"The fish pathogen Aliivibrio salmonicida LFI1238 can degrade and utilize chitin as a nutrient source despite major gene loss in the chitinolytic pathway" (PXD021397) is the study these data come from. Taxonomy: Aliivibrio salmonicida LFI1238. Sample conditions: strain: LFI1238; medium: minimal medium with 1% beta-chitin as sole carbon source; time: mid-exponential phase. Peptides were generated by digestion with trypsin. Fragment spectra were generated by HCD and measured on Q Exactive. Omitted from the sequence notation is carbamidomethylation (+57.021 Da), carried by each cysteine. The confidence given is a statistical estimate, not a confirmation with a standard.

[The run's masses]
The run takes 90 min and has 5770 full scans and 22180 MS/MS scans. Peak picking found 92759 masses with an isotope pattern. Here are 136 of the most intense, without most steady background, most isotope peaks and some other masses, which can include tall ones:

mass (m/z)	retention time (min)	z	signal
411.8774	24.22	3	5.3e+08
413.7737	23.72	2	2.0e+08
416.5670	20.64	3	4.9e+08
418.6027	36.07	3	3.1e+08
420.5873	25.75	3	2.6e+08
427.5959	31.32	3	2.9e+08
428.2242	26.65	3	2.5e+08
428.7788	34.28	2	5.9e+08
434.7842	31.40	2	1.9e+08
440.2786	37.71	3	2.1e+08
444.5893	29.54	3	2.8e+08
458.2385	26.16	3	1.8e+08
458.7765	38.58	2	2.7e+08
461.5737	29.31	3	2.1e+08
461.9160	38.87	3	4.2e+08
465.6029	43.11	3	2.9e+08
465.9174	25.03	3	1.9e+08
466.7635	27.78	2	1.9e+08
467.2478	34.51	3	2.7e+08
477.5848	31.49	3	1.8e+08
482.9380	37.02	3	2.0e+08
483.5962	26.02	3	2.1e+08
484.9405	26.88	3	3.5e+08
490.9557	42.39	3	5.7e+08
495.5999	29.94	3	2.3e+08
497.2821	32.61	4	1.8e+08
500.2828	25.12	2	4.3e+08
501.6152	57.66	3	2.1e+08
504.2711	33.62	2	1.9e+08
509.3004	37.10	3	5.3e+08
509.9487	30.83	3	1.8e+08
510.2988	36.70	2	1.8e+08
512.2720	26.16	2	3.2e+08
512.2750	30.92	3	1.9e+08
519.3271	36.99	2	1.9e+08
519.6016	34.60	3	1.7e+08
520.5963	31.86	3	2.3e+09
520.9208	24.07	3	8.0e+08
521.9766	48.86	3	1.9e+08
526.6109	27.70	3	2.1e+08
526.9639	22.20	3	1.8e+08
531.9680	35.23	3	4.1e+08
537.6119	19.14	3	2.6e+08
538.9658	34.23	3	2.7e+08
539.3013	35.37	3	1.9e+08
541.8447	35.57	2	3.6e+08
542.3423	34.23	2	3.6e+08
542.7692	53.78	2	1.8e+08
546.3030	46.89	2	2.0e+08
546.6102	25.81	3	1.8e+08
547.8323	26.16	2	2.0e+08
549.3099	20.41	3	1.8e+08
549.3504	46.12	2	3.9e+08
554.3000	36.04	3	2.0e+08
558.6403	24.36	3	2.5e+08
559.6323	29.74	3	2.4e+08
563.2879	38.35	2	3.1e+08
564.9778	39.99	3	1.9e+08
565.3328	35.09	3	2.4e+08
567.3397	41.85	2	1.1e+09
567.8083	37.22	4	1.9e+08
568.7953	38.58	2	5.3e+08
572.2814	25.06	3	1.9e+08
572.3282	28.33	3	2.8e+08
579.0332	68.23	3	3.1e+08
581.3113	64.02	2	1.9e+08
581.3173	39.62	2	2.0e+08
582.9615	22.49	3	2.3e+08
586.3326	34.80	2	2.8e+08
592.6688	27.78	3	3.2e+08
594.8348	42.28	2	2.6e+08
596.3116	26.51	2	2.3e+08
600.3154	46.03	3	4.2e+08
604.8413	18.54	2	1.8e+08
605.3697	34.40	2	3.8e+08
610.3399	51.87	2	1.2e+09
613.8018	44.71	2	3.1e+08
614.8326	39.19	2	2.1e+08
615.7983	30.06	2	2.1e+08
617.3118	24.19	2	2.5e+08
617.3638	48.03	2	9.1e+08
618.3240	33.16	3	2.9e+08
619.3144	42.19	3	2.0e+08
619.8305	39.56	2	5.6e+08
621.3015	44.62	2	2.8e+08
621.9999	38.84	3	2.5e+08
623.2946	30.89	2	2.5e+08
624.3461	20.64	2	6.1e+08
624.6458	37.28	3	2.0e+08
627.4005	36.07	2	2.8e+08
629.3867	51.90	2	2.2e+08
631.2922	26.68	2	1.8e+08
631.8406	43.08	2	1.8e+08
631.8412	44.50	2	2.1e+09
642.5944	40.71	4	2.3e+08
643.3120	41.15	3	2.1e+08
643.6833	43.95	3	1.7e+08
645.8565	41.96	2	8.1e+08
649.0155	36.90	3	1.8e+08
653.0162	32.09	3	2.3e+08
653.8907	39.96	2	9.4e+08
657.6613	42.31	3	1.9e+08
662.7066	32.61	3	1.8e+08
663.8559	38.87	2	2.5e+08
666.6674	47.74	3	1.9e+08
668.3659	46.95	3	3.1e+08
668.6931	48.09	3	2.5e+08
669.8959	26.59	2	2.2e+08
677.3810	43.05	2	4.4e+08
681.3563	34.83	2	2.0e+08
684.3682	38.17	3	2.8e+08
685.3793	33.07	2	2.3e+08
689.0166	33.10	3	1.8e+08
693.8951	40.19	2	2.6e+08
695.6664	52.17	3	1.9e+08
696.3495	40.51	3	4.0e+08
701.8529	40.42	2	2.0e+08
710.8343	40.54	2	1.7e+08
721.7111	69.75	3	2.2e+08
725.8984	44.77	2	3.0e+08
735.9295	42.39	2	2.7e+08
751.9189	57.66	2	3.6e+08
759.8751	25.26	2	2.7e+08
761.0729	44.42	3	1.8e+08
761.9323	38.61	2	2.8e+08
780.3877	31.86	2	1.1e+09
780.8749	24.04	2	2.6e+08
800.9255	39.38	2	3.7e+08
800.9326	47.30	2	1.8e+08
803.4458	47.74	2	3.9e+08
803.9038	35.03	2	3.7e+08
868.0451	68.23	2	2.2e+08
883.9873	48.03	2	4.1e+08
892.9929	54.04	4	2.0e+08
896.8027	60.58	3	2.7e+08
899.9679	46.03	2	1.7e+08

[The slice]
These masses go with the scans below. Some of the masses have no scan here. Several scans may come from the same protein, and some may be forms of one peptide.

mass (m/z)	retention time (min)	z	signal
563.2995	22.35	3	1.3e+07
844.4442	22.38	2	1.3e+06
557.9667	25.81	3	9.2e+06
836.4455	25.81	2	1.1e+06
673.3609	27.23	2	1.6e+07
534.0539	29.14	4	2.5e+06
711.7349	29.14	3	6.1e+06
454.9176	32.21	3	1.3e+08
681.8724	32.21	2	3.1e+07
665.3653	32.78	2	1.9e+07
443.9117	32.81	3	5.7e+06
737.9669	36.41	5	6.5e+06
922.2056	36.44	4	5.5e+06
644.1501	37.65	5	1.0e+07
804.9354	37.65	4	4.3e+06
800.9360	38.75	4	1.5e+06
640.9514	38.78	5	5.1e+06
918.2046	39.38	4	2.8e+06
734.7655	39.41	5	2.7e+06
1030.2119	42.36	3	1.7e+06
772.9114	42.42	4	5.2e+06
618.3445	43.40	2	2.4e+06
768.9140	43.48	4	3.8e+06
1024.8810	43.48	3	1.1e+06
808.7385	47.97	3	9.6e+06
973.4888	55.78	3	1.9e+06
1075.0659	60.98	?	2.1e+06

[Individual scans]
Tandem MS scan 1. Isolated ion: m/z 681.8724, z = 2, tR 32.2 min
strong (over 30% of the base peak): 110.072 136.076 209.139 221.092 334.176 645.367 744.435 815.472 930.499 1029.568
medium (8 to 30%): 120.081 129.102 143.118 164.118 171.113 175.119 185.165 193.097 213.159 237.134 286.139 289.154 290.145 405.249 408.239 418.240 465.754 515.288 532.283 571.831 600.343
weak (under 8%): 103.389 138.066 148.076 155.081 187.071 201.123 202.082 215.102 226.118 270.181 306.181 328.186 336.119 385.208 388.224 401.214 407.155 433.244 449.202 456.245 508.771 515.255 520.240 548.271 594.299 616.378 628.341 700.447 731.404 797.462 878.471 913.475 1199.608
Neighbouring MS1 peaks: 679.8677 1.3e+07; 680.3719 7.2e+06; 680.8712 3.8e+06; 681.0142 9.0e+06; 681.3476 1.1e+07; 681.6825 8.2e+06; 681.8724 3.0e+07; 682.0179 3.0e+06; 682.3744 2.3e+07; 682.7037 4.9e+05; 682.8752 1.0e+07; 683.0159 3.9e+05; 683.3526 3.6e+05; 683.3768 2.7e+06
Annotated peaks: 221.092 b(2), 930.499 y(8), 334.176 b(3), 815.472 y(7), 136.076 Y immonium, 645.367 y(5), 1029.568 y(9), 744.435 y(6), 185.165 int(LV-CO), 532.283 y(4), 515.288 y(9)²⁺, 286.139 int(VDA), 171.113 int(GL), 143.118 int(GL-CO), 290.145 y(2), 600.343 y(11)²⁺, 465.754 y(8)²⁺, 405.249 a(4), 571.831 y(10)²⁺, 193.097 a(2), 408.239 y(7)²⁺, 213.159 int(LV), 418.240 y(3), 215.102 int(VD), 385.208 int(GLVD), 328.186 int(LVD), 270.181 int(GLV), 913.475 y(8)-NH3, 548.271 b(5), 306.181 a(3), 433.244 b(4), 401.214 y(3)-NH3, 187.071 int(DA), 628.341 y(5)-NH3, 515.255 y(4)-NH3, 797.462 y(7)-H2O
Call: YGLVDAVLNKRD
Chance of being right: 0.99
Not ruled out: none
Source protein: ATP-dependent Clp protease proteolytic subunit (clpP, B6EHK3)

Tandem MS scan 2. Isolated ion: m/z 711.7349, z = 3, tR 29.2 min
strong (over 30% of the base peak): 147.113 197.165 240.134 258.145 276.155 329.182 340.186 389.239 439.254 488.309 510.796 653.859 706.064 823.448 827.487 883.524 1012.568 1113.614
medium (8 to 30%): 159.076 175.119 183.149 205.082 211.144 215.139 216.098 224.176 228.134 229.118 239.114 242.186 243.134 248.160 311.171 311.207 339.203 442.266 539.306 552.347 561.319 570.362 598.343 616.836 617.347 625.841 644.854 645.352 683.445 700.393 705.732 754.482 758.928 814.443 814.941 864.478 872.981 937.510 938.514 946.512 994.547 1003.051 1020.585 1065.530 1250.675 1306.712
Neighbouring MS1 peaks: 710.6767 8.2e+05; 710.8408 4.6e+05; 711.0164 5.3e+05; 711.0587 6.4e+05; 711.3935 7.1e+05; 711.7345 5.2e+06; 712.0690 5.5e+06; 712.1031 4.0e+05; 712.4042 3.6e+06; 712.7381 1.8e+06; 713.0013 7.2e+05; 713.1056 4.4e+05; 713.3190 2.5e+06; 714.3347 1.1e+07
Annotated peaks: 827.487 y(7), 258.145 y(2)-H2O, 147.113 y(1), 340.186 int(PLE), 276.155 y(2), 653.859 b(12)²⁺, 1012.568 y(9), 439.254 int(PLEV), 389.239 y(3), 823.448 b(15)²⁺, 1113.614 y(10), 883.524 b(8), 706.064 prec-NH3³⁺, 488.309 y(4), 510.796 b(9)²⁺, 329.182 int(LNT), 872.981 b(16)²⁺, 211.144 int(PL), 705.732 prec-H2O³⁺, 242.186 b(2), 183.149 int(PL-CO), 1306.712 b(12), 645.352 b(12)-NH3²⁺, 946.512 y(17)²⁺, 311.171 int(LNT-H2O), 216.098 int(NT), 938.514 y(8)-NH3, 617.347 y(5), 625.841 y(11)²⁺, 224.176 b(2)-H2O, 1250.675 y(11), 561.319 b(10)²⁺, 644.854 b(12)-H2O²⁺, 442.266 b(8)²⁺, 814.941 b(15)-NH3²⁺, 616.836 y(11)-H2O²⁺, 243.134 int(LE), 215.139 int(TL), 814.443 b(15)-H2O²⁺, 552.347 b(5)-H2O, 339.203 b(3)-NH3, 1003.051 y(18)²⁺, 570.362 b(5), 239.114 int(HT), 754.482 b(7), 683.445 b(6), 937.510 y(17)-H2O²⁺, 758.928 b(14)²⁺, 228.134 int(LN), 994.547 y(9)-H2O, 159.076 int(TG), 1020.585 b(9), 229.118 int(EV)
Call: KLNTLLAEHTGQPLEVIEK
Chance of being right: 0.99
Not ruled out: none
Source protein: ATP-dependent Clp protease proteolytic subunit (clpP, B6EHK3)

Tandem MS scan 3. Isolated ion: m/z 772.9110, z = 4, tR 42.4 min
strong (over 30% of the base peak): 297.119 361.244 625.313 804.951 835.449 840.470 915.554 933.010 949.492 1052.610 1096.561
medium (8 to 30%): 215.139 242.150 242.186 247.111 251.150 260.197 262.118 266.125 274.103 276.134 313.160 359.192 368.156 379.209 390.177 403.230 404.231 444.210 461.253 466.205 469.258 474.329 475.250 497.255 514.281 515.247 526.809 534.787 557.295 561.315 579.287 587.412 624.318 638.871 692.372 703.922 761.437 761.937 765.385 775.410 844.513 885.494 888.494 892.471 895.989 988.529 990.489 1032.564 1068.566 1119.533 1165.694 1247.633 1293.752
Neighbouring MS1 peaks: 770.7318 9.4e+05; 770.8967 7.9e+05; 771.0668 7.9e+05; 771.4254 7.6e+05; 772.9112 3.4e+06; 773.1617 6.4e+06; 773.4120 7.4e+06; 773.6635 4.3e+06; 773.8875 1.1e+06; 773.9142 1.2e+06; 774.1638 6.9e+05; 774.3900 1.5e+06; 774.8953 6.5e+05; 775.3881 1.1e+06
Annotated peaks: 625.313 b(5), 1052.610 y(9), 949.492 b(9), 840.470 y(15)²⁺, 915.554 y(8), 933.010 y(17)²⁺, 361.244 y(3), 1096.561 b(10), 804.951 y(14)²⁺, 835.449 b(7), 561.315 b(5)-CH4SO, 1165.694 y(10), 276.134 int(FQ), 497.255 b(4), 260.197 y(2), 474.329 y(4), 266.125 int(HQ), 247.111 b(2), 892.471 b(8), 1293.752 y(11), 703.922 y(12)²⁺, 526.809 y(9)²⁺, 379.209 int(IHQ), 844.513 y(7), 885.494 b(9)-CH4SO, 242.150 int(IQ), 274.103 int(ASD), 988.529 y(18)-NH3²⁺, 587.412 y(5), 251.150 int(IH), 638.871 y(11)-NH3²⁺, 761.937 y(13)²⁺+i, 262.118 int(GGF), 469.258 a(4), 1032.564 b(10)-CH4SO, 313.160 b(5)²⁺, 895.989 y(16)-NH3²⁺, 444.210 int(SDIQ), 215.139 int(LT), 1068.566 a(10), 390.177 int(GGFQ), 475.250 b(9)²⁺, 242.186 y(2)-H2O, 466.205 int(HAQE), 761.437 y(13)²⁺
Call: VM(+15.99)IHQPLGGFQGQASDIQIHAQEILTIK
Chance of being right: 0.99
Not ruled out: none
Source protein: ATP-dependent Clp protease proteolytic subunit (clpP, B6EHK3)

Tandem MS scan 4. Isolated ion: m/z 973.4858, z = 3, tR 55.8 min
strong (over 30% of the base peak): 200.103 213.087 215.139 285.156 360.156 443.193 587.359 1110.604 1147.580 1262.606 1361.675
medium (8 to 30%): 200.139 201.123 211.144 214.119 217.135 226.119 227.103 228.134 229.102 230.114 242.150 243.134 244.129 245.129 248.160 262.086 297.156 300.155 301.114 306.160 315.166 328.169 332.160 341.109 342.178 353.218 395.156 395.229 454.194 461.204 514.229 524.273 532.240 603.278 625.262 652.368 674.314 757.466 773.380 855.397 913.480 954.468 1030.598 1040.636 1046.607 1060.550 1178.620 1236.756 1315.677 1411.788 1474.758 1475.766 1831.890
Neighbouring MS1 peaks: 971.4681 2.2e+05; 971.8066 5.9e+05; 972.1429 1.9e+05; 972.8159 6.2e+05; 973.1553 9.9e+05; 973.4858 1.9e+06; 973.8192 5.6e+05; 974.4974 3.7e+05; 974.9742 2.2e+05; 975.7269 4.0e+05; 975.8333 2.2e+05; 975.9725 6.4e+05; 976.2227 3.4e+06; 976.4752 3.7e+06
Annotated peaks: -
Call: unknown
Seems to contain ions of: QAPDFTAAAVLGNGEIVDSFNFKEFTK (3+, m/z 972.82): 200.103 b(2), 248.160 y(2), 297.156 b(3), 395.229 y(3), 524.273 y(4), 652.368 y(5), 913.480 y(7), 1060.550 y(8), 1147.580 y(9), 1262.606 y(10), 1361.675 y(11), 1474.758 y(12), 1831.890 y(16)

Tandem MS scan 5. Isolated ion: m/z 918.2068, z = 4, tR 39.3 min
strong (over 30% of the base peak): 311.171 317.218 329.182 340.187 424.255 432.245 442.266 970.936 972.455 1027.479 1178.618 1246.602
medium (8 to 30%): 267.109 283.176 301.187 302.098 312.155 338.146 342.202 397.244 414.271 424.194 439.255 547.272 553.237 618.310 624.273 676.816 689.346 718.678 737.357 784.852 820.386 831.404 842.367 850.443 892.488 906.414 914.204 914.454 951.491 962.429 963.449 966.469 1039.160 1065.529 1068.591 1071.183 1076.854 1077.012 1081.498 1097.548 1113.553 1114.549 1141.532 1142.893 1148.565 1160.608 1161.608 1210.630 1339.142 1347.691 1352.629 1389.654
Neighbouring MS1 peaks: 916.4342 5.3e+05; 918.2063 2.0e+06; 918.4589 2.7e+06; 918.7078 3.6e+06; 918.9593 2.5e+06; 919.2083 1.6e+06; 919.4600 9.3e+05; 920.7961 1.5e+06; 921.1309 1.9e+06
Annotated peaks: 329.182 b(3), 1178.618 b(11), 311.171 b(3)-H2O, 432.245 y(4), 340.187 int(PLE), 1246.602 y(22)²⁺, 317.218 y(3), 1027.479 y(18)²⁺, 970.936 y(17)²⁺, 442.266 b(4), 424.255 b(4)-H2O, 1141.532 y(20)²⁺, 906.414 y(16)²⁺, 1077.012 y(19)²⁺, 689.346 y(7), 439.255 int(PLEV), 784.852 y(14)²⁺, 831.404 y(22)³⁺, 842.367 y(15)²⁺, 1076.854 y(29)³⁺, 1161.608 b(11)-H2O+i, 424.194 int(HTGQ), 1339.142 y(24)²⁺, 342.202 int(LEV), 1039.160 y(28)³⁺, 1160.608 b(11)-H2O, 1081.498 y(10), 1114.549 y(30)³⁺, 618.310 y(6), 267.109 int(EH), 301.187 a(3), 676.816 y(12)²⁺, 1389.654 y(25)²⁺, 820.386 y(8), 312.155 b(3)-NH3, 338.146 int(AEH), 547.272 y(5), 302.098 int(ADD), 1352.629 y(12), 962.429 y(17)-NH3²⁺, 414.271 a(4), 892.488 b(8)
Call: LNTLLAEHTGQPLEVIEKDTDRDNFMAADDAVK
Chance of being right: 0.99
Not ruled out: none
Source protein: ATP-dependent Clp protease proteolytic subunit (clpP, B6EHK3)

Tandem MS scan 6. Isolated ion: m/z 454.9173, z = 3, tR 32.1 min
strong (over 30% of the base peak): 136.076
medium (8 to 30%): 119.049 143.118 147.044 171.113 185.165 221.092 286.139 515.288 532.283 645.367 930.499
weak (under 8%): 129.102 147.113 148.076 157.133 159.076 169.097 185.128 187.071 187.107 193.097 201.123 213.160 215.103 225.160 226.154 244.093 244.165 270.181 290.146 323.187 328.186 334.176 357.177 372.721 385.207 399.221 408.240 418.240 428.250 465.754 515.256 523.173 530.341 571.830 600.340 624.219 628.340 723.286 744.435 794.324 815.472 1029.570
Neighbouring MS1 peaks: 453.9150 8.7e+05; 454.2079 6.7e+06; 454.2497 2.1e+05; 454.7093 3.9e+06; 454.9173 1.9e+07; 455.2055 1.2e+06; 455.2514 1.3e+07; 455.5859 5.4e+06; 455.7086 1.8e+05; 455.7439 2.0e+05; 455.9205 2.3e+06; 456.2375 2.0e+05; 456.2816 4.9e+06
The same neutral mass as scan 1, in a different charge state and at about the same time. Recurring here: that scan's y(7), y(7)²⁺, y(8), y(8)²⁺, y(9), y(9)²⁺, y(10)²⁺ and y(11)²⁺.
Annotated peaks: 136.076 Y immonium, 645.367 y(5), 143.118 int(GL-CO), 171.113 int(GL), 930.499 y(8), 532.283 y(4), 221.092 b(2), 185.165 int(LV-CO), 515.288 y(9)²⁺, 286.139 int(VDA), 744.435 y(6), 815.472 y(7), 465.754 y(8)²⁺, 408.240 y(7)²⁺, 600.340 y(11)²⁺, 193.097 a(2), 215.103 int(VD), 187.071 int(DA), 213.160 int(LV), 323.187 y(5)²⁺, 328.186 int(LVD), 290.146 y(2), 372.721 y(6)²⁺, 571.830 y(10)²⁺, 1029.570 y(9), 418.240 y(3), 385.207 int(GLVD), 334.176 b(3), 399.221 int(LVDA), 159.076 int(DA-CO), 270.181 int(GLV), 187.107 int(VD-CO), 515.256 y(4)-NH3, 628.340 y(5)-NH3
Call: YGLVDAVLNKRD
Chance of being right: 0.99
Not ruled out: none
Source protein: ATP-dependent Clp protease proteolytic subunit (clpP, B6EHK3)

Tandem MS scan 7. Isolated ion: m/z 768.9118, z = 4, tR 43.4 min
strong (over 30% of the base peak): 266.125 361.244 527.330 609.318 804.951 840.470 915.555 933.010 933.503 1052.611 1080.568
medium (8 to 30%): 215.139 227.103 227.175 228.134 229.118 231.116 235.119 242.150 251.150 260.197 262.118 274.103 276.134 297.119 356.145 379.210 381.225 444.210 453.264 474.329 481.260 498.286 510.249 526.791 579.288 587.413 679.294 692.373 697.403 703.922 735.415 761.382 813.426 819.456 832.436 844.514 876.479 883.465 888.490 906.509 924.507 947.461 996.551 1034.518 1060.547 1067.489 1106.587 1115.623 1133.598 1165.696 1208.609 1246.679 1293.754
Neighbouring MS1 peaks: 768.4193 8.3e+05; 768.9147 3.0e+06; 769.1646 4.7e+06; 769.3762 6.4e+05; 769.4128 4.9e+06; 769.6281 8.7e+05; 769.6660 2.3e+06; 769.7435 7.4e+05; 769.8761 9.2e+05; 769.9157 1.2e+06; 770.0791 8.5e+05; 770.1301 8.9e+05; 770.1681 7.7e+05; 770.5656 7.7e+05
Relative to scan 3, the neutral mass is about 16.00 Da lighter. Recurring here: scan 3's y(8), y(9), y(10), y(11), y(12)²⁺, y(14)²⁺, y(15)²⁺ and y(17)²⁺. Moved by the same mass: scan 3's b(2) to 231.116, b(4) to 481.260, b(5) to 609.318, b(7) to 819.456, b(8) to 876.479.
Annotated peaks: 933.503 b(9), 609.318 b(5), 1052.611 y(9), 266.125 int(HQ), 840.470 y(15)²⁺, 361.244 y(3), 1080.568 b(10), 804.951 y(14)²⁺, 915.555 y(8), 933.010 y(17)²⁺, 819.456 b(7), 260.197 y(2), 481.260 b(4), 1165.696 y(10), 379.210 int(IHQ), 703.922 y(12)²⁺, 474.329 y(4), 276.134 int(FQ), 242.150 int(IQ), 251.150 int(IH), 215.139 int(LT), 227.175 int(IL), 262.118 int(GGF), 274.103 int(ASD), 876.479 b(8), 1293.754 y(11), 231.116 b(2), 844.514 y(7), 453.264 a(4), 510.249 int(MIHQ), 229.118 int(DI), 444.210 int(SDIQ), 228.134 int(LGG), 587.413 y(5)
Call: VMIHQPLGGFQGQASDIQIHAQEILTIK
Chance of being right: 0.99
Not ruled out: none
Source protein: ATP-dependent Clp protease proteolytic subunit (clpP, B6EHK3)
Apparently also in the isolation window: GITNLHVPSDVIIDASM(+15.99)PAALR (3+, m/z 769.41): 527.330 y(5), 735.415 b(7), 832.436 y(8), 947.461 y(9), 1060.547 y(10), 1133.598 b(11), 1246.679 b(12)

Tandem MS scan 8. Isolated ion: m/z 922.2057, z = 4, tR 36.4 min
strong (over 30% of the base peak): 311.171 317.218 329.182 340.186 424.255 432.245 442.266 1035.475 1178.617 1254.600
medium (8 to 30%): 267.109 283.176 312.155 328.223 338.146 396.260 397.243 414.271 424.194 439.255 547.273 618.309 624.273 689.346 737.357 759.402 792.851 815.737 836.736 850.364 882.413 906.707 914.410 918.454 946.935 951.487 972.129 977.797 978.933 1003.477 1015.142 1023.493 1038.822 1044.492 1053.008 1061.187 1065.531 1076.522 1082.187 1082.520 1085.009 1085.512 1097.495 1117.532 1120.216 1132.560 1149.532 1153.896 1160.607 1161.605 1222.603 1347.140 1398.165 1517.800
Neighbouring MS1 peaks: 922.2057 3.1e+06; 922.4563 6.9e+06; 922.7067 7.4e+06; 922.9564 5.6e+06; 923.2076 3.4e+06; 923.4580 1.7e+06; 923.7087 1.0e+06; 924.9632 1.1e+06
Compared with scan 5, the neutral mass is about 16.00 Da heavier. Shared peaks include that scan's b(3), b(4), b(11), y(3), y(4), y(5), y(6) and y(7). Moved by the same mass, divided by the ion's charge: scan 5's y(10) to 1097.495, y(14)²⁺ to 792.851, y(15)²⁺ to 850.364, y(16)²⁺ to 914.410, y(17)²⁺ to 978.933.
Annotated peaks: 329.182 b(3), 1178.617 b(11), 311.171 b(3)-H2O, 432.245 y(4), 340.186 int(PLE), 317.218 y(3), 442.266 b(4), 424.255 b(4)-H2O, 1035.475 y(18)²⁺, 1254.600 y(22)²⁺, 1082.520 y(29)³⁺+i, 1085.512 y(19)²⁺+i, 978.933 y(17)²⁺, 439.255 int(PLEV), 1222.603 y(22)-CH4SO²⁺, 914.410 y(16)²⁺, 850.364 y(15)²⁺, 1003.477 y(18)-CH4SO²⁺, 1044.492 y(28)³⁺, 1149.532 y(20)²⁺, 836.736 y(22)³⁺, 946.935 y(17)-CH4SO²⁺, 977.797 y(26)³⁺, 424.194 int(HTGQ), 1085.009 y(19)²⁺, 267.109 int(EH), 792.851 y(14)²⁺, 689.346 y(7), 1097.495 y(10), 759.402 b(14)²⁺, 338.146 int(AEH), 1117.532 y(20)-CH4SO²⁺, 1347.140 y(24)²⁺, 1082.187 y(29)³⁺, 618.309 y(6), 547.273 y(5), 882.413 y(16)-CH4SO²⁺, 1517.800 b(14), 328.223 int(TLL), 1161.605 b(11)-H2O+i, 1160.607 b(11)-H2O, 312.155 b(3)-NH3, 414.271 a(4), 1053.008 y(19)-CH4SO²⁺
Call: LNTLLAEHTGQPLEVIEKDTDRDNFM(+15.99)AADDAVK
Chance of being right: 0.99
Not ruled out: none
Source protein: ATP-dependent Clp protease proteolytic subunit (clpP, B6EHK3)

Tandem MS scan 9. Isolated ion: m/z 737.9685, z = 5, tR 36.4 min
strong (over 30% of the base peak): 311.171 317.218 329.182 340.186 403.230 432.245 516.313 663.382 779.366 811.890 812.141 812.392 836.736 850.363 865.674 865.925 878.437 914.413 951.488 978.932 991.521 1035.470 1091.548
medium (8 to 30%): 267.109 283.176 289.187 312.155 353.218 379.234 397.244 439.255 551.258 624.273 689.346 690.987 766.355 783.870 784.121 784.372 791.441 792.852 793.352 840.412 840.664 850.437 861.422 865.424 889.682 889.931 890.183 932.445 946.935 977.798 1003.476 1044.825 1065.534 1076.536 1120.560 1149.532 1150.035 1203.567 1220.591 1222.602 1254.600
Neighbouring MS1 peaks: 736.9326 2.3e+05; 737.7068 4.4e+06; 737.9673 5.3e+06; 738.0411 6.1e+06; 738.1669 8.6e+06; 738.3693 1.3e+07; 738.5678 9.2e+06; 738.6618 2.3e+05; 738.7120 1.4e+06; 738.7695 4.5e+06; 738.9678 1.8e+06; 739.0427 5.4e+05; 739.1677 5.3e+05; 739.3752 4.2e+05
Same neutral mass as scan 8, at another charge and at about the same time. Shared peaks include scan 8's y(15)²⁺, y(16)²⁺, y(17)²⁺, y(18)²⁺, y(20)²⁺, y(22)²⁺, y(22)³⁺ and y(26)³⁺.
Annotated peaks: 311.171 b(3)-H2O, 329.182 b(3), 432.245 y(4), 317.218 y(3), 340.186 int(PLE), 836.736 y(22)³⁺, 978.932 y(17)²⁺, 850.363 y(15)²⁺, 914.413 y(16)²⁺, 1035.470 y(18)²⁺, 1150.035 y(20)²⁺+i, 1254.600 y(22)²⁺, 793.352 y(14)²⁺+i, 312.155 b(3)-NH3, 792.852 y(14)²⁺, 1003.476 y(18)-CH4SO²⁺, 946.935 y(17)-CH4SO²⁺, 1222.602 y(22)-CH4SO²⁺, 439.255 int(PLEV), 977.798 y(26)³⁺, 1149.532 y(20)²⁺, 689.346 y(7)
Call: LNTLLAEHTGQPLEVIEKDTDRDNFM(+15.99)AADDAVK
Chance of being right: 0.90
Not ruled out: none
Source protein: ATP-dependent Clp protease proteolytic subunit (clpP, B6EHK3)
Apparently also in the isolation window: LGEHNIDVLEGNEQFINAAK (3+, m/z 737.71): 289.187 y(3), 403.230 y(4), 516.313 y(5), 551.258 b(5), 663.382 y(6), 779.366 b(7), 791.441 y(7), 878.437 b(8), 991.521 b(9), 1091.548 y(10), 1120.560 b(10), 1220.591 y(11)

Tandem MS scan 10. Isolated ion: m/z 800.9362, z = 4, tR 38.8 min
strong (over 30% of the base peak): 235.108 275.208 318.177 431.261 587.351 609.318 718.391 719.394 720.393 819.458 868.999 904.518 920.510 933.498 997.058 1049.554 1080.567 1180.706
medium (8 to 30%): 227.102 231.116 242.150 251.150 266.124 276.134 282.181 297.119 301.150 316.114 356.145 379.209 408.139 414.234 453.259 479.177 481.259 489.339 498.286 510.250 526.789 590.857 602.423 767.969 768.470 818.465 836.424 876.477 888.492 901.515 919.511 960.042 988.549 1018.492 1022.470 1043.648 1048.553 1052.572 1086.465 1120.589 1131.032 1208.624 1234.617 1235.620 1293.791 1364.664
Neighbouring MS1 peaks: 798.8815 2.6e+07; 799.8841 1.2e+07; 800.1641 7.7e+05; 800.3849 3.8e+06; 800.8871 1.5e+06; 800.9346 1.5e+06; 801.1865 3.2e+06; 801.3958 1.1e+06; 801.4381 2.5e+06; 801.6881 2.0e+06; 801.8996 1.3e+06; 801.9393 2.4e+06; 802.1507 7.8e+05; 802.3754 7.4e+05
Compared with scan 7, the neutral mass is about 128.10 Da heavier. Recurring here: that scan's b(2), b(4), b(5), b(7), b(8), b(9) and b(10). Moved by the same mass: scan 7's y(3) to 489.339 (y(4) here), y(4) to 602.423 (y(5) here), y(8) to 1043.648 (y(9) here), y(9) to 1180.706 (y(10) here), y(10) to 1293.791 (y(11) here).
Annotated peaks: 609.318 b(5), 933.498 b(9), 275.208 y(2), 1180.706 y(10), 819.458 b(7), 904.518 y(16)²⁺, 868.999 y(15)²⁺, 1080.567 b(10), 997.058 y(18)²⁺, 266.124 int(HQ), 1043.648 y(9), 1052.572 y(19)-NH3²⁺, 481.259 b(4), 489.339 y(4), 1293.791 y(11), 768.470 y(13)²⁺+i, 276.134 int(FQ), 379.209 int(IHQ), 767.969 y(13)²⁺, 876.477 b(8), 242.150 int(IQ), 231.116 b(2), 251.150 int(IH), 602.423 y(5), 1234.617 b(23)-H2O²⁺, 590.857 y(10)²⁺, 1208.624 b(11), 988.549 y(18)-NH3²⁺, 510.250 int(MIHQ), 960.042 y(17)-NH3²⁺
Call: VMIHQPLGGFQGQASDIQIHAQEILTIKK
Chance of being right: 0.99
Not ruled out: none
Source protein: ATP-dependent Clp protease proteolytic subunit (clpP, B6EHK3)

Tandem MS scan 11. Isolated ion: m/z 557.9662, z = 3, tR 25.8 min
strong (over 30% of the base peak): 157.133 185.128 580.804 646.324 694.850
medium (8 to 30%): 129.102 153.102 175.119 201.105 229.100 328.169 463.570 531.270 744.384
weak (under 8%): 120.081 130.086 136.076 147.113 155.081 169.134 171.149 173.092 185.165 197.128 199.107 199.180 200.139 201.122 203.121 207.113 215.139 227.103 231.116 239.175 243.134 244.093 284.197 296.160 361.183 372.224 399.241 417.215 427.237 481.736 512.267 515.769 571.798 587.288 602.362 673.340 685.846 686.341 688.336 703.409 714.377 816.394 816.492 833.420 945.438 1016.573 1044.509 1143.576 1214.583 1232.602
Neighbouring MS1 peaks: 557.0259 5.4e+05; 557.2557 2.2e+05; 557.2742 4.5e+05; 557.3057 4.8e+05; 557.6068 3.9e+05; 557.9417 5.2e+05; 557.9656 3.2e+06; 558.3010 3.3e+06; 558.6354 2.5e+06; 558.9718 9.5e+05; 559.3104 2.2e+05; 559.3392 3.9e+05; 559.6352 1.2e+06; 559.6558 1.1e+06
Annotated peaks: 694.850 y(12)²⁺, 185.128 b(2), 580.804 y(10)²⁺, 157.133 a(2), 646.324 y(11)²⁺, 229.100 int(PM), 201.105 int(PM-CO), 531.270 y(9)²⁺, 175.119 y(1), 463.570 y(12)³⁺, 328.169 int(VPM), 744.384 y(13)²⁺, 686.341 y(12)-NH3²⁺, 417.215 y(7)²⁺, 945.438 y(8)-NH3, 284.197 b(3), 1044.509 y(9)-NH3, 685.846 y(12)-H2O²⁺, 481.736 y(8)²⁺, 203.121 int(MV-CO), 361.183 y(3), 1143.576 y(10)-NH3, 816.394 y(7)-NH3, 427.237 int(VPMV), 231.116 int(MV), 587.288 y(5)-NH3, 688.336 y(6)-NH3, 169.134 int(VP-CO), 197.128 int(VP), 571.798 y(10)-H2O²⁺, 833.420 y(7)
Call: ALVPMVVEQTSRGER
Chance of being right: 0.99
Not ruled out: none
Source protein: ATP-dependent Clp protease proteolytic subunit (clpP, B6EHK3)

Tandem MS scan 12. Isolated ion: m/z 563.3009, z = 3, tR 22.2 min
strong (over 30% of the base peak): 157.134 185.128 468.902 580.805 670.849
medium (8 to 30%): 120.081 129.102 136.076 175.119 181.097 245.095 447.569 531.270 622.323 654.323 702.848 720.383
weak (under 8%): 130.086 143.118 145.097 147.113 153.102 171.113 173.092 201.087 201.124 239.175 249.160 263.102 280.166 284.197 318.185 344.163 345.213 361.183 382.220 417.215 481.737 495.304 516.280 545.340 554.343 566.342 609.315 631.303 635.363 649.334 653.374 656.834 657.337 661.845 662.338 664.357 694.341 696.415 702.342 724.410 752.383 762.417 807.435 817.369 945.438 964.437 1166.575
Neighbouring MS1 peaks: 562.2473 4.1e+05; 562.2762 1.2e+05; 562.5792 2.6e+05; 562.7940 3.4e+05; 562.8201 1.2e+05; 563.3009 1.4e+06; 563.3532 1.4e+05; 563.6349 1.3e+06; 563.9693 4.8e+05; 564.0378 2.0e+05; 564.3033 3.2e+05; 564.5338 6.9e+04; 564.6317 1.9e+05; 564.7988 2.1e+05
Compared with scan 11, this peptide measures about 16.00 Da heavier. The peaks in common include that scan's b(2), b(3), y(1), y(3), y(7)²⁺, y(8)²⁺, y(9)²⁺ and y(10)²⁺. Moved by the same mass, divided by the ion's charge: that scan's y(11)²⁺ to 654.323, y(12)²⁺ to 702.848, y(12)³⁺ to 468.902, y(13)²⁺ to 752.383.
Annotated peaks: 670.849 y(12)-CH4SO²⁺, 185.128 b(2), 468.902 y(12)³⁺, 157.134 a(2), 580.805 y(10)²⁺, 702.848 y(12)²⁺, 622.323 y(11)-CH4SO²⁺, 175.119 y(1), 531.270 y(9)²⁺, 654.323 y(11)²⁺, 181.097 y(3)²⁺, 720.383 y(13)-CH4SO²⁺, 417.215 y(7)²⁺, 284.197 b(3), 481.737 y(8)²⁺, 752.383 y(13)²⁺, 945.438 y(8)-NH3, 344.163 int(VPM(+15.99)), 361.183 y(3), 664.357 b(12)²⁺, 694.341 y(12)-NH3²⁺
Call: ALVPM(+15.99)VVEQTSRGER
Chance of being right: 0.99
Not ruled out: none
Source protein: ATP-dependent Clp protease proteolytic subunit (clpP, B6EHK3)

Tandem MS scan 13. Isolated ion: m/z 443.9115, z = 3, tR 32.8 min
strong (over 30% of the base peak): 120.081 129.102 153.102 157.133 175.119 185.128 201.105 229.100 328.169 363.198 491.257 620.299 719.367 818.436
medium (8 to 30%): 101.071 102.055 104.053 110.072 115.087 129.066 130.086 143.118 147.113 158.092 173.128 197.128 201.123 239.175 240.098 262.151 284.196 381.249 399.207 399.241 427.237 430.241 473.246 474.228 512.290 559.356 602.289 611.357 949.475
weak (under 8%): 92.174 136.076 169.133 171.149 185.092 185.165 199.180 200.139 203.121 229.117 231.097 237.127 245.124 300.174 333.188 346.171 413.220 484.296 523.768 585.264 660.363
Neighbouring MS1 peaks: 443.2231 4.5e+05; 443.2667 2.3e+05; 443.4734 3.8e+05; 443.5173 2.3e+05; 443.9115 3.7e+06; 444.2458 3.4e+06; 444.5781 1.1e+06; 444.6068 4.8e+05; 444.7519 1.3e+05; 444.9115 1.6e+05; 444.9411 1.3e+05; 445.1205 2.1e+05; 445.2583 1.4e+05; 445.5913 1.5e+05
Compared with scan 11, this peptide measures about 342.16 Da lighter. Recurring here: that scan's b(2), b(3) and y(1). Moved by the same mass, divided by the ion's charge: scan 11's y(7) to 491.257 (y(4) here), y(12)²⁺ to 523.768 (y(9)²⁺ here).
Annotated peaks: 157.133 a(2), 185.128 b(2), 229.100 int(PM), 620.299 y(5), 328.169 int(VPM), 201.105 int(PM-CO), 175.119 y(1), 491.257 y(4), 719.367 y(6), 363.198 y(3), 818.436 y(7), 102.055 E immonium, 512.290 b(5), 262.151 y(2), 602.289 y(5)-H2O, 284.196 b(3), 158.092 y(1)-NH3, 201.123 int(VE-CO), 949.475 y(8), 104.053 M immonium, 427.237 int(VPMV), 611.357 b(6), 101.071 Q immonium, 197.128 int(VP), 474.228 y(4)-NH3, 473.246 y(4)-H2O, 381.249 b(4), 229.117 int(VE), 169.133 int(VP-CO), 245.124 y(2)-NH3, 523.768 y(9)²⁺, 484.296 a(5), 346.171 y(3)-NH3, 237.127 y(4)-H2O²⁺
Call: ALVPMVVEQTSR
Chance of being right: 0.99
Not ruled out: none
Source protein: ATP-dependent Clp protease proteolytic subunit (clpP, B6EHK3)

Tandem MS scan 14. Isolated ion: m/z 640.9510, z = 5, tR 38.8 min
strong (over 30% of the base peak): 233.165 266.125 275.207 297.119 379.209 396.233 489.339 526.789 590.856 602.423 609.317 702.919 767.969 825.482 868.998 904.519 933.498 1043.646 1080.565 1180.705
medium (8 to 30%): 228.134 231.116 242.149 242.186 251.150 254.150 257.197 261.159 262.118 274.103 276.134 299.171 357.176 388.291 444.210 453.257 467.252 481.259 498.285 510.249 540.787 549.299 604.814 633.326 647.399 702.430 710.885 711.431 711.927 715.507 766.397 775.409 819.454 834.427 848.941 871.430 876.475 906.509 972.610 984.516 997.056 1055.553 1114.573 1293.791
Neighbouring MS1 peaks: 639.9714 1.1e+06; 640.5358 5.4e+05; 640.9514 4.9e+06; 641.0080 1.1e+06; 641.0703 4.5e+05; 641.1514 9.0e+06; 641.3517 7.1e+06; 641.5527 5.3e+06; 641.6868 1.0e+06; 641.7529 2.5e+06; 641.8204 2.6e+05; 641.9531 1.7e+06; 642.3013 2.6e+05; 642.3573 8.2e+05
The same neutral mass as scan 10, in a different charge state and at about the same time. Recurring here: scan 10's y(9), y(10), y(10)²⁺, y(11), y(13)²⁺, y(15)²⁺, y(16)²⁺ and y(18)²⁺.
Annotated peaks: 609.317 b(5), 933.498 b(9), 868.998 y(15)²⁺, 904.519 y(16)²⁺, 1180.705 y(10), 275.207 y(2), 1043.646 y(9), 767.969 y(13)²⁺, 489.339 y(4), 825.482 y(14)²⁺, 590.856 y(10)²⁺, 379.209 int(IHQ), 266.125 int(HQ), 1080.565 b(10), 602.423 y(5), 702.919 y(12)-NH3²⁺, 819.454 b(7), 251.150 int(IH), 276.134 int(FQ), 481.259 b(4), 997.056 y(18)²⁺, 647.399 y(11)²⁺, 467.252 b(9)²⁺, 231.116 b(2), 242.149 int(IQ), 510.249 int(MIHQ), 540.787 b(10)²⁺, 876.475 b(8), 711.927 y(12)²⁺+i, 357.176 int(DIQ), 1293.791 y(11), 388.291 y(3), 711.431 y(12)²⁺, 633.326 b(12)²⁺, 262.118 int(GGF), 972.610 y(8), 444.210 int(SDIQ), 242.186 int(IK), 274.103 int(ASD), 604.814 b(11)²⁺, 257.197 y(2)-H2O, 715.507 y(6)
Call: VMIHQPLGGFQGQASDIQIHAQEILTIKK
Chance of being right: 0.99
Not ruled out: none
Source protein: ATP-dependent Clp protease proteolytic subunit (clpP, B6EHK3)
Apparently also in the isolation window: NLAIALYYGER (2+, m/z 641.84): 228.134 b(2), 299.171 b(3), 871.430 y(7), 984.516 y(8), 1055.553 y(9)

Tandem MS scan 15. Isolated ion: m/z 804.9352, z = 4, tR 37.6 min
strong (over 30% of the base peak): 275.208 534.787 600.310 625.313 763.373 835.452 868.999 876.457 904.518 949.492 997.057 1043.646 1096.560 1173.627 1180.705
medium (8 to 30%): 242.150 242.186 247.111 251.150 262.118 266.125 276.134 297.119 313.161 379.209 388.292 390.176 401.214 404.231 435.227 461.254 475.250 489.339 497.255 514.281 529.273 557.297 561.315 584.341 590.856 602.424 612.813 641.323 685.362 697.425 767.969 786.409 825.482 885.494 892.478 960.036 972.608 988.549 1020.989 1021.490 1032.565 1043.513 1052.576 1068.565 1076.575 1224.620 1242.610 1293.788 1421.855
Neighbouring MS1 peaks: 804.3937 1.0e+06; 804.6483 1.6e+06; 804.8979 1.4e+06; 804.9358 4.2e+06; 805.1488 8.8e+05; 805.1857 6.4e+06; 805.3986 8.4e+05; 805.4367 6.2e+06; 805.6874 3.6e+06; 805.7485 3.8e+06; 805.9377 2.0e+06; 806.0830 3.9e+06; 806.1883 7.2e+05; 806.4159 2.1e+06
Against scan 14, the neutral mass is about 15.99 Da heavier. Recurring here: that scan's y(10), y(10)²⁺, y(11), y(13)²⁺, y(14)²⁺, y(15)²⁺, y(16)²⁺ and y(18)²⁺. Shifted by that mass: that scan's b(2) to 247.111, b(4) to 497.255, b(5) to 625.313, b(7) to 835.452, b(8) to 892.478.
Annotated peaks: 625.313 b(5), 949.492 b(9), 1180.705 y(10), 997.057 y(18)²⁺, 904.518 y(16)²⁺, 868.999 y(15)²⁺, 1096.560 b(10), 275.208 y(2), 600.310 int(PLGGFQ), 835.452 b(7), 1043.646 y(9), 497.255 b(4), 276.134 int(FQ), 489.339 y(4), 767.969 y(13)²⁺, 561.315 b(5)-CH4SO, 825.482 y(14)²⁺, 892.478 b(8), 1293.788 y(11), 266.125 int(HQ), 247.111 b(2), 1052.576 y(19)-NH3²⁺, 988.549 y(18)-NH3²⁺, 1242.610 b(23)-H2O²⁺, 602.424 y(5), 251.150 int(IH), 972.608 y(8), 242.150 int(IQ), 590.856 y(10)²⁺, 388.292 y(3), 612.813 b(11)²⁺, 379.209 int(IHQ), 475.250 b(9)²⁺, 641.323 b(12)²⁺, 960.036 y(17)-NH3²⁺, 885.494 b(9)-CH4SO, 1421.855 y(12), 242.186 int(IK), 1224.620 b(11), 1032.565 b(10)-CH4SO, 313.161 b(5)²⁺, 390.176 int(GGFQ), 1068.565 a(10), 262.118 int(GGF)
Call: VM(+15.99)IHQPLGGFQGQASDIQIHAQEILTIKK
Chance of being right: 0.99
Not ruled out: none
Source protein: ATP-dependent Clp protease proteolytic subunit (clpP, B6EHK3)

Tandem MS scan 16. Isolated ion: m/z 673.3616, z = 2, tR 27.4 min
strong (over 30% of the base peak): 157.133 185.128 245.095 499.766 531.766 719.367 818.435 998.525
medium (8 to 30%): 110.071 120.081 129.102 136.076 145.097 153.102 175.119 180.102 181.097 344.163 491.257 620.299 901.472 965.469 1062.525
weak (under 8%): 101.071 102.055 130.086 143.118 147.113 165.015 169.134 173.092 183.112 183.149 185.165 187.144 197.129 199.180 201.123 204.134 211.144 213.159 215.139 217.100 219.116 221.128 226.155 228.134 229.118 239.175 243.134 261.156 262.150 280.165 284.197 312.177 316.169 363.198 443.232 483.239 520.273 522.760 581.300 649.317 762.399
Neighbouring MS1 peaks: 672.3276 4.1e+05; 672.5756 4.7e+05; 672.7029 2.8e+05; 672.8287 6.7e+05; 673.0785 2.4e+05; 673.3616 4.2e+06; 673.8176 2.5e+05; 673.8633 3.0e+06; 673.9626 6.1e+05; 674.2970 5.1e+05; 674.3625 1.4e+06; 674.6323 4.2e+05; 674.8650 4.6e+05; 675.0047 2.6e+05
Against scan 13, the neutral mass is about 16.00 Da heavier. Shared peaks include that scan's b(3), y(1), y(2), y(3), y(4), y(5), y(6) and y(7). Shifted by that mass, divided by the ion's charge: that scan's y(8) to 965.469, y(9)²⁺ to 531.766.
Annotated peaks: 185.128 b(2), 531.766 y(9)²⁺, 245.095 int(PM(+15.99)), 157.133 a(2), 818.435 y(7), 998.525 y(9)-CH4SO, 719.367 y(6), 499.766 y(9)-CH4SO²⁺, 620.299 y(5), 344.163 int(VPM(+15.99)), 1062.525 y(9), 175.119 y(1), 491.257 y(4), 965.469 y(8), 901.472 y(8)-CH4SO, 284.197 b(3), 443.232 int(VPM(+15.99)V), 363.198 y(3), 101.071 Q immonium, 217.100 int(PM(+15.99)-CO), 169.134 int(VP-CO), 185.165 int(LV-CO), 262.150 y(2), 201.123 int(VE-CO), 581.300 y(10)²⁺, 197.129 int(VP), 483.239 y(8)²⁺, 102.055 E immonium, 229.118 int(VE), 213.159 int(LV), 522.760 y(9)-H2O²⁺
Call: ALVPM(+15.99)VVEQTSR
Chance of being right: 0.99
Not ruled out: none
Source protein: ATP-dependent Clp protease proteolytic subunit (clpP, B6EHK3)

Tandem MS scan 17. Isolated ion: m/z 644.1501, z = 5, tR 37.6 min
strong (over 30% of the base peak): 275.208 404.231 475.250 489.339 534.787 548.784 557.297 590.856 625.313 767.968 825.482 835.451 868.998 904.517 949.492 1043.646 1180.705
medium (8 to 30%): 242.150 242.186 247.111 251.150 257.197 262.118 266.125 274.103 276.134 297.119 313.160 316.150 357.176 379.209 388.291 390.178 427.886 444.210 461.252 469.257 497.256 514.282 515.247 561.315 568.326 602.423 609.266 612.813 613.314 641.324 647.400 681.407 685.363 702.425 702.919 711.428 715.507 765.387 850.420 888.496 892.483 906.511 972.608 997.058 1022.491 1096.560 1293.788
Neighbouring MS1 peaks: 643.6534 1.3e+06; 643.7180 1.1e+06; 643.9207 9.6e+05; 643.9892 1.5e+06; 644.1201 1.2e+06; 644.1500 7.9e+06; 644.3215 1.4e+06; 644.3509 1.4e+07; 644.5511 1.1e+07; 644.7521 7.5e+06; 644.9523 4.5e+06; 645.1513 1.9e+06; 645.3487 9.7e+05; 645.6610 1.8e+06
The same neutral mass as scan 15, at another charge and at about the same time. Shared peaks include that scan's y(10), y(10)²⁺, y(11), y(13)²⁺, y(14)²⁺, y(15)²⁺, y(16)²⁺ and y(18)²⁺.
Annotated peaks: 949.492 b(9), 625.313 b(5), 868.998 y(15)²⁺, 904.517 y(16)²⁺, 1180.705 y(10), 475.250 b(9)²⁺, 275.208 y(2), 548.784 b(10)²⁺, 1043.646 y(9), 835.451 b(7), 767.968 y(13)²⁺, 825.482 y(14)²⁺, 489.339 y(4), 590.856 y(10)²⁺, 1096.560 b(10), 313.160 b(5)²⁺, 497.256 b(4), 602.423 y(5), 276.134 int(FQ), 641.324 b(12)²⁺, 702.919 y(12)-NH3²⁺, 613.314 b(11)²⁺+i, 242.150 int(IQ), 1293.788 y(11), 612.813 b(11)²⁺, 647.400 y(11)²⁺, 247.111 b(2), 711.428 y(12)²⁺, 379.209 int(IHQ), 444.210 int(SDIQ), 388.291 y(3), 972.608 y(8), 251.150 int(IH), 274.103 int(ASD), 242.186 int(IK), 262.118 int(GGF), 997.058 y(18)²⁺, 357.176 int(DIQ), 561.315 b(5)-CH4SO, 715.507 y(6), 469.257 a(4), 316.150 int(SDI), 266.125 int(HQ), 257.197 y(2)-H2O, 702.425 y(12)-H2O²⁺, 390.178 int(GGFQ)
Call: VM(+15.99)IHQPLGGFQGQASDIQIHAQEILTIKK
Chance of being right: 0.99
Not ruled out: none
Source protein: ATP-dependent Clp protease proteolytic subunit (clpP, B6EHK3)

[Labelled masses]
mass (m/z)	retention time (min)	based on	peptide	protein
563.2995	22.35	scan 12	ALVPM(+15.99)VVEQTSRGER	clpP
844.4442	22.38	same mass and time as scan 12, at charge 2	ALVPM(+15.99)VVEQTSRGER	clpP
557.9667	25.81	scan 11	ALVPMVVEQTSRGER	clpP
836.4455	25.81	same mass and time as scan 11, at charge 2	ALVPMVVEQTSRGER	clpP
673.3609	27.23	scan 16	ALVPM(+15.99)VVEQTSR	clpP
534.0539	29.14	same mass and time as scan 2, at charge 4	KLNTLLAEHTGQPLEVIEK	clpP
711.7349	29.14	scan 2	KLNTLLAEHTGQPLEVIEK	clpP
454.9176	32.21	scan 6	YGLVDAVLNKRD	clpP
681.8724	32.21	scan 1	YGLVDAVLNKRD	clpP
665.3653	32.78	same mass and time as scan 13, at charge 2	ALVPMVVEQTSR	clpP
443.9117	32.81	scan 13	ALVPMVVEQTSR	clpP
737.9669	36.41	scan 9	LNTLLAEHTGQPLEVIEKDTDRDNFM(+15.99)AADDAVK	clpP
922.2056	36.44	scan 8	LNTLLAEHTGQPLEVIEKDTDRDNFM(+15.99)AADDAVK	clpP
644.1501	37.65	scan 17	VM(+15.99)IHQPLGGFQGQASDIQIHAQEILTIKK	clpP
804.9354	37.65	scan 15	VM(+15.99)IHQPLGGFQGQASDIQIHAQEILTIKK	clpP
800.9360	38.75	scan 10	VMIHQPLGGFQGQASDIQIHAQEILTIKK	clpP
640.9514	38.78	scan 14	VMIHQPLGGFQGQASDIQIHAQEILTIKK	clpP
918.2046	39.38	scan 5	LNTLLAEHTGQPLEVIEKDTDRDNFMAADDAVK	clpP
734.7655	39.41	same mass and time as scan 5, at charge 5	LNTLLAEHTGQPLEVIEKDTDRDNFMAADDAVK	clpP
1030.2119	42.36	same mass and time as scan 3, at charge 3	VM(+15.99)IHQPLGGFQGQASDIQIHAQEILTIK	clpP
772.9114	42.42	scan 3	VM(+15.99)IHQPLGGFQGQASDIQIHAQEILTIK	clpP
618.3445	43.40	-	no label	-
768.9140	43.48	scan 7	VMIHQPLGGFQGQASDIQIHAQEILTIK	clpP
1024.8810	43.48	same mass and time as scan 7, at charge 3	VMIHQPLGGFQGQASDIQIHAQEILTIK	clpP
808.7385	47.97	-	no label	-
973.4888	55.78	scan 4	no label	-
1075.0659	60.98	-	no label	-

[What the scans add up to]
- Scans 1, 2, 3, 5, 6, 7, 8, 9, 10, 11, 12, 13, 14, 15, 16 and 17: 7 peptides of ATP-dependent Clp protease proteolytic subunit (clpP, B6EHK3). These scans cover residues 15-29 and 133-207 of its 207 residues.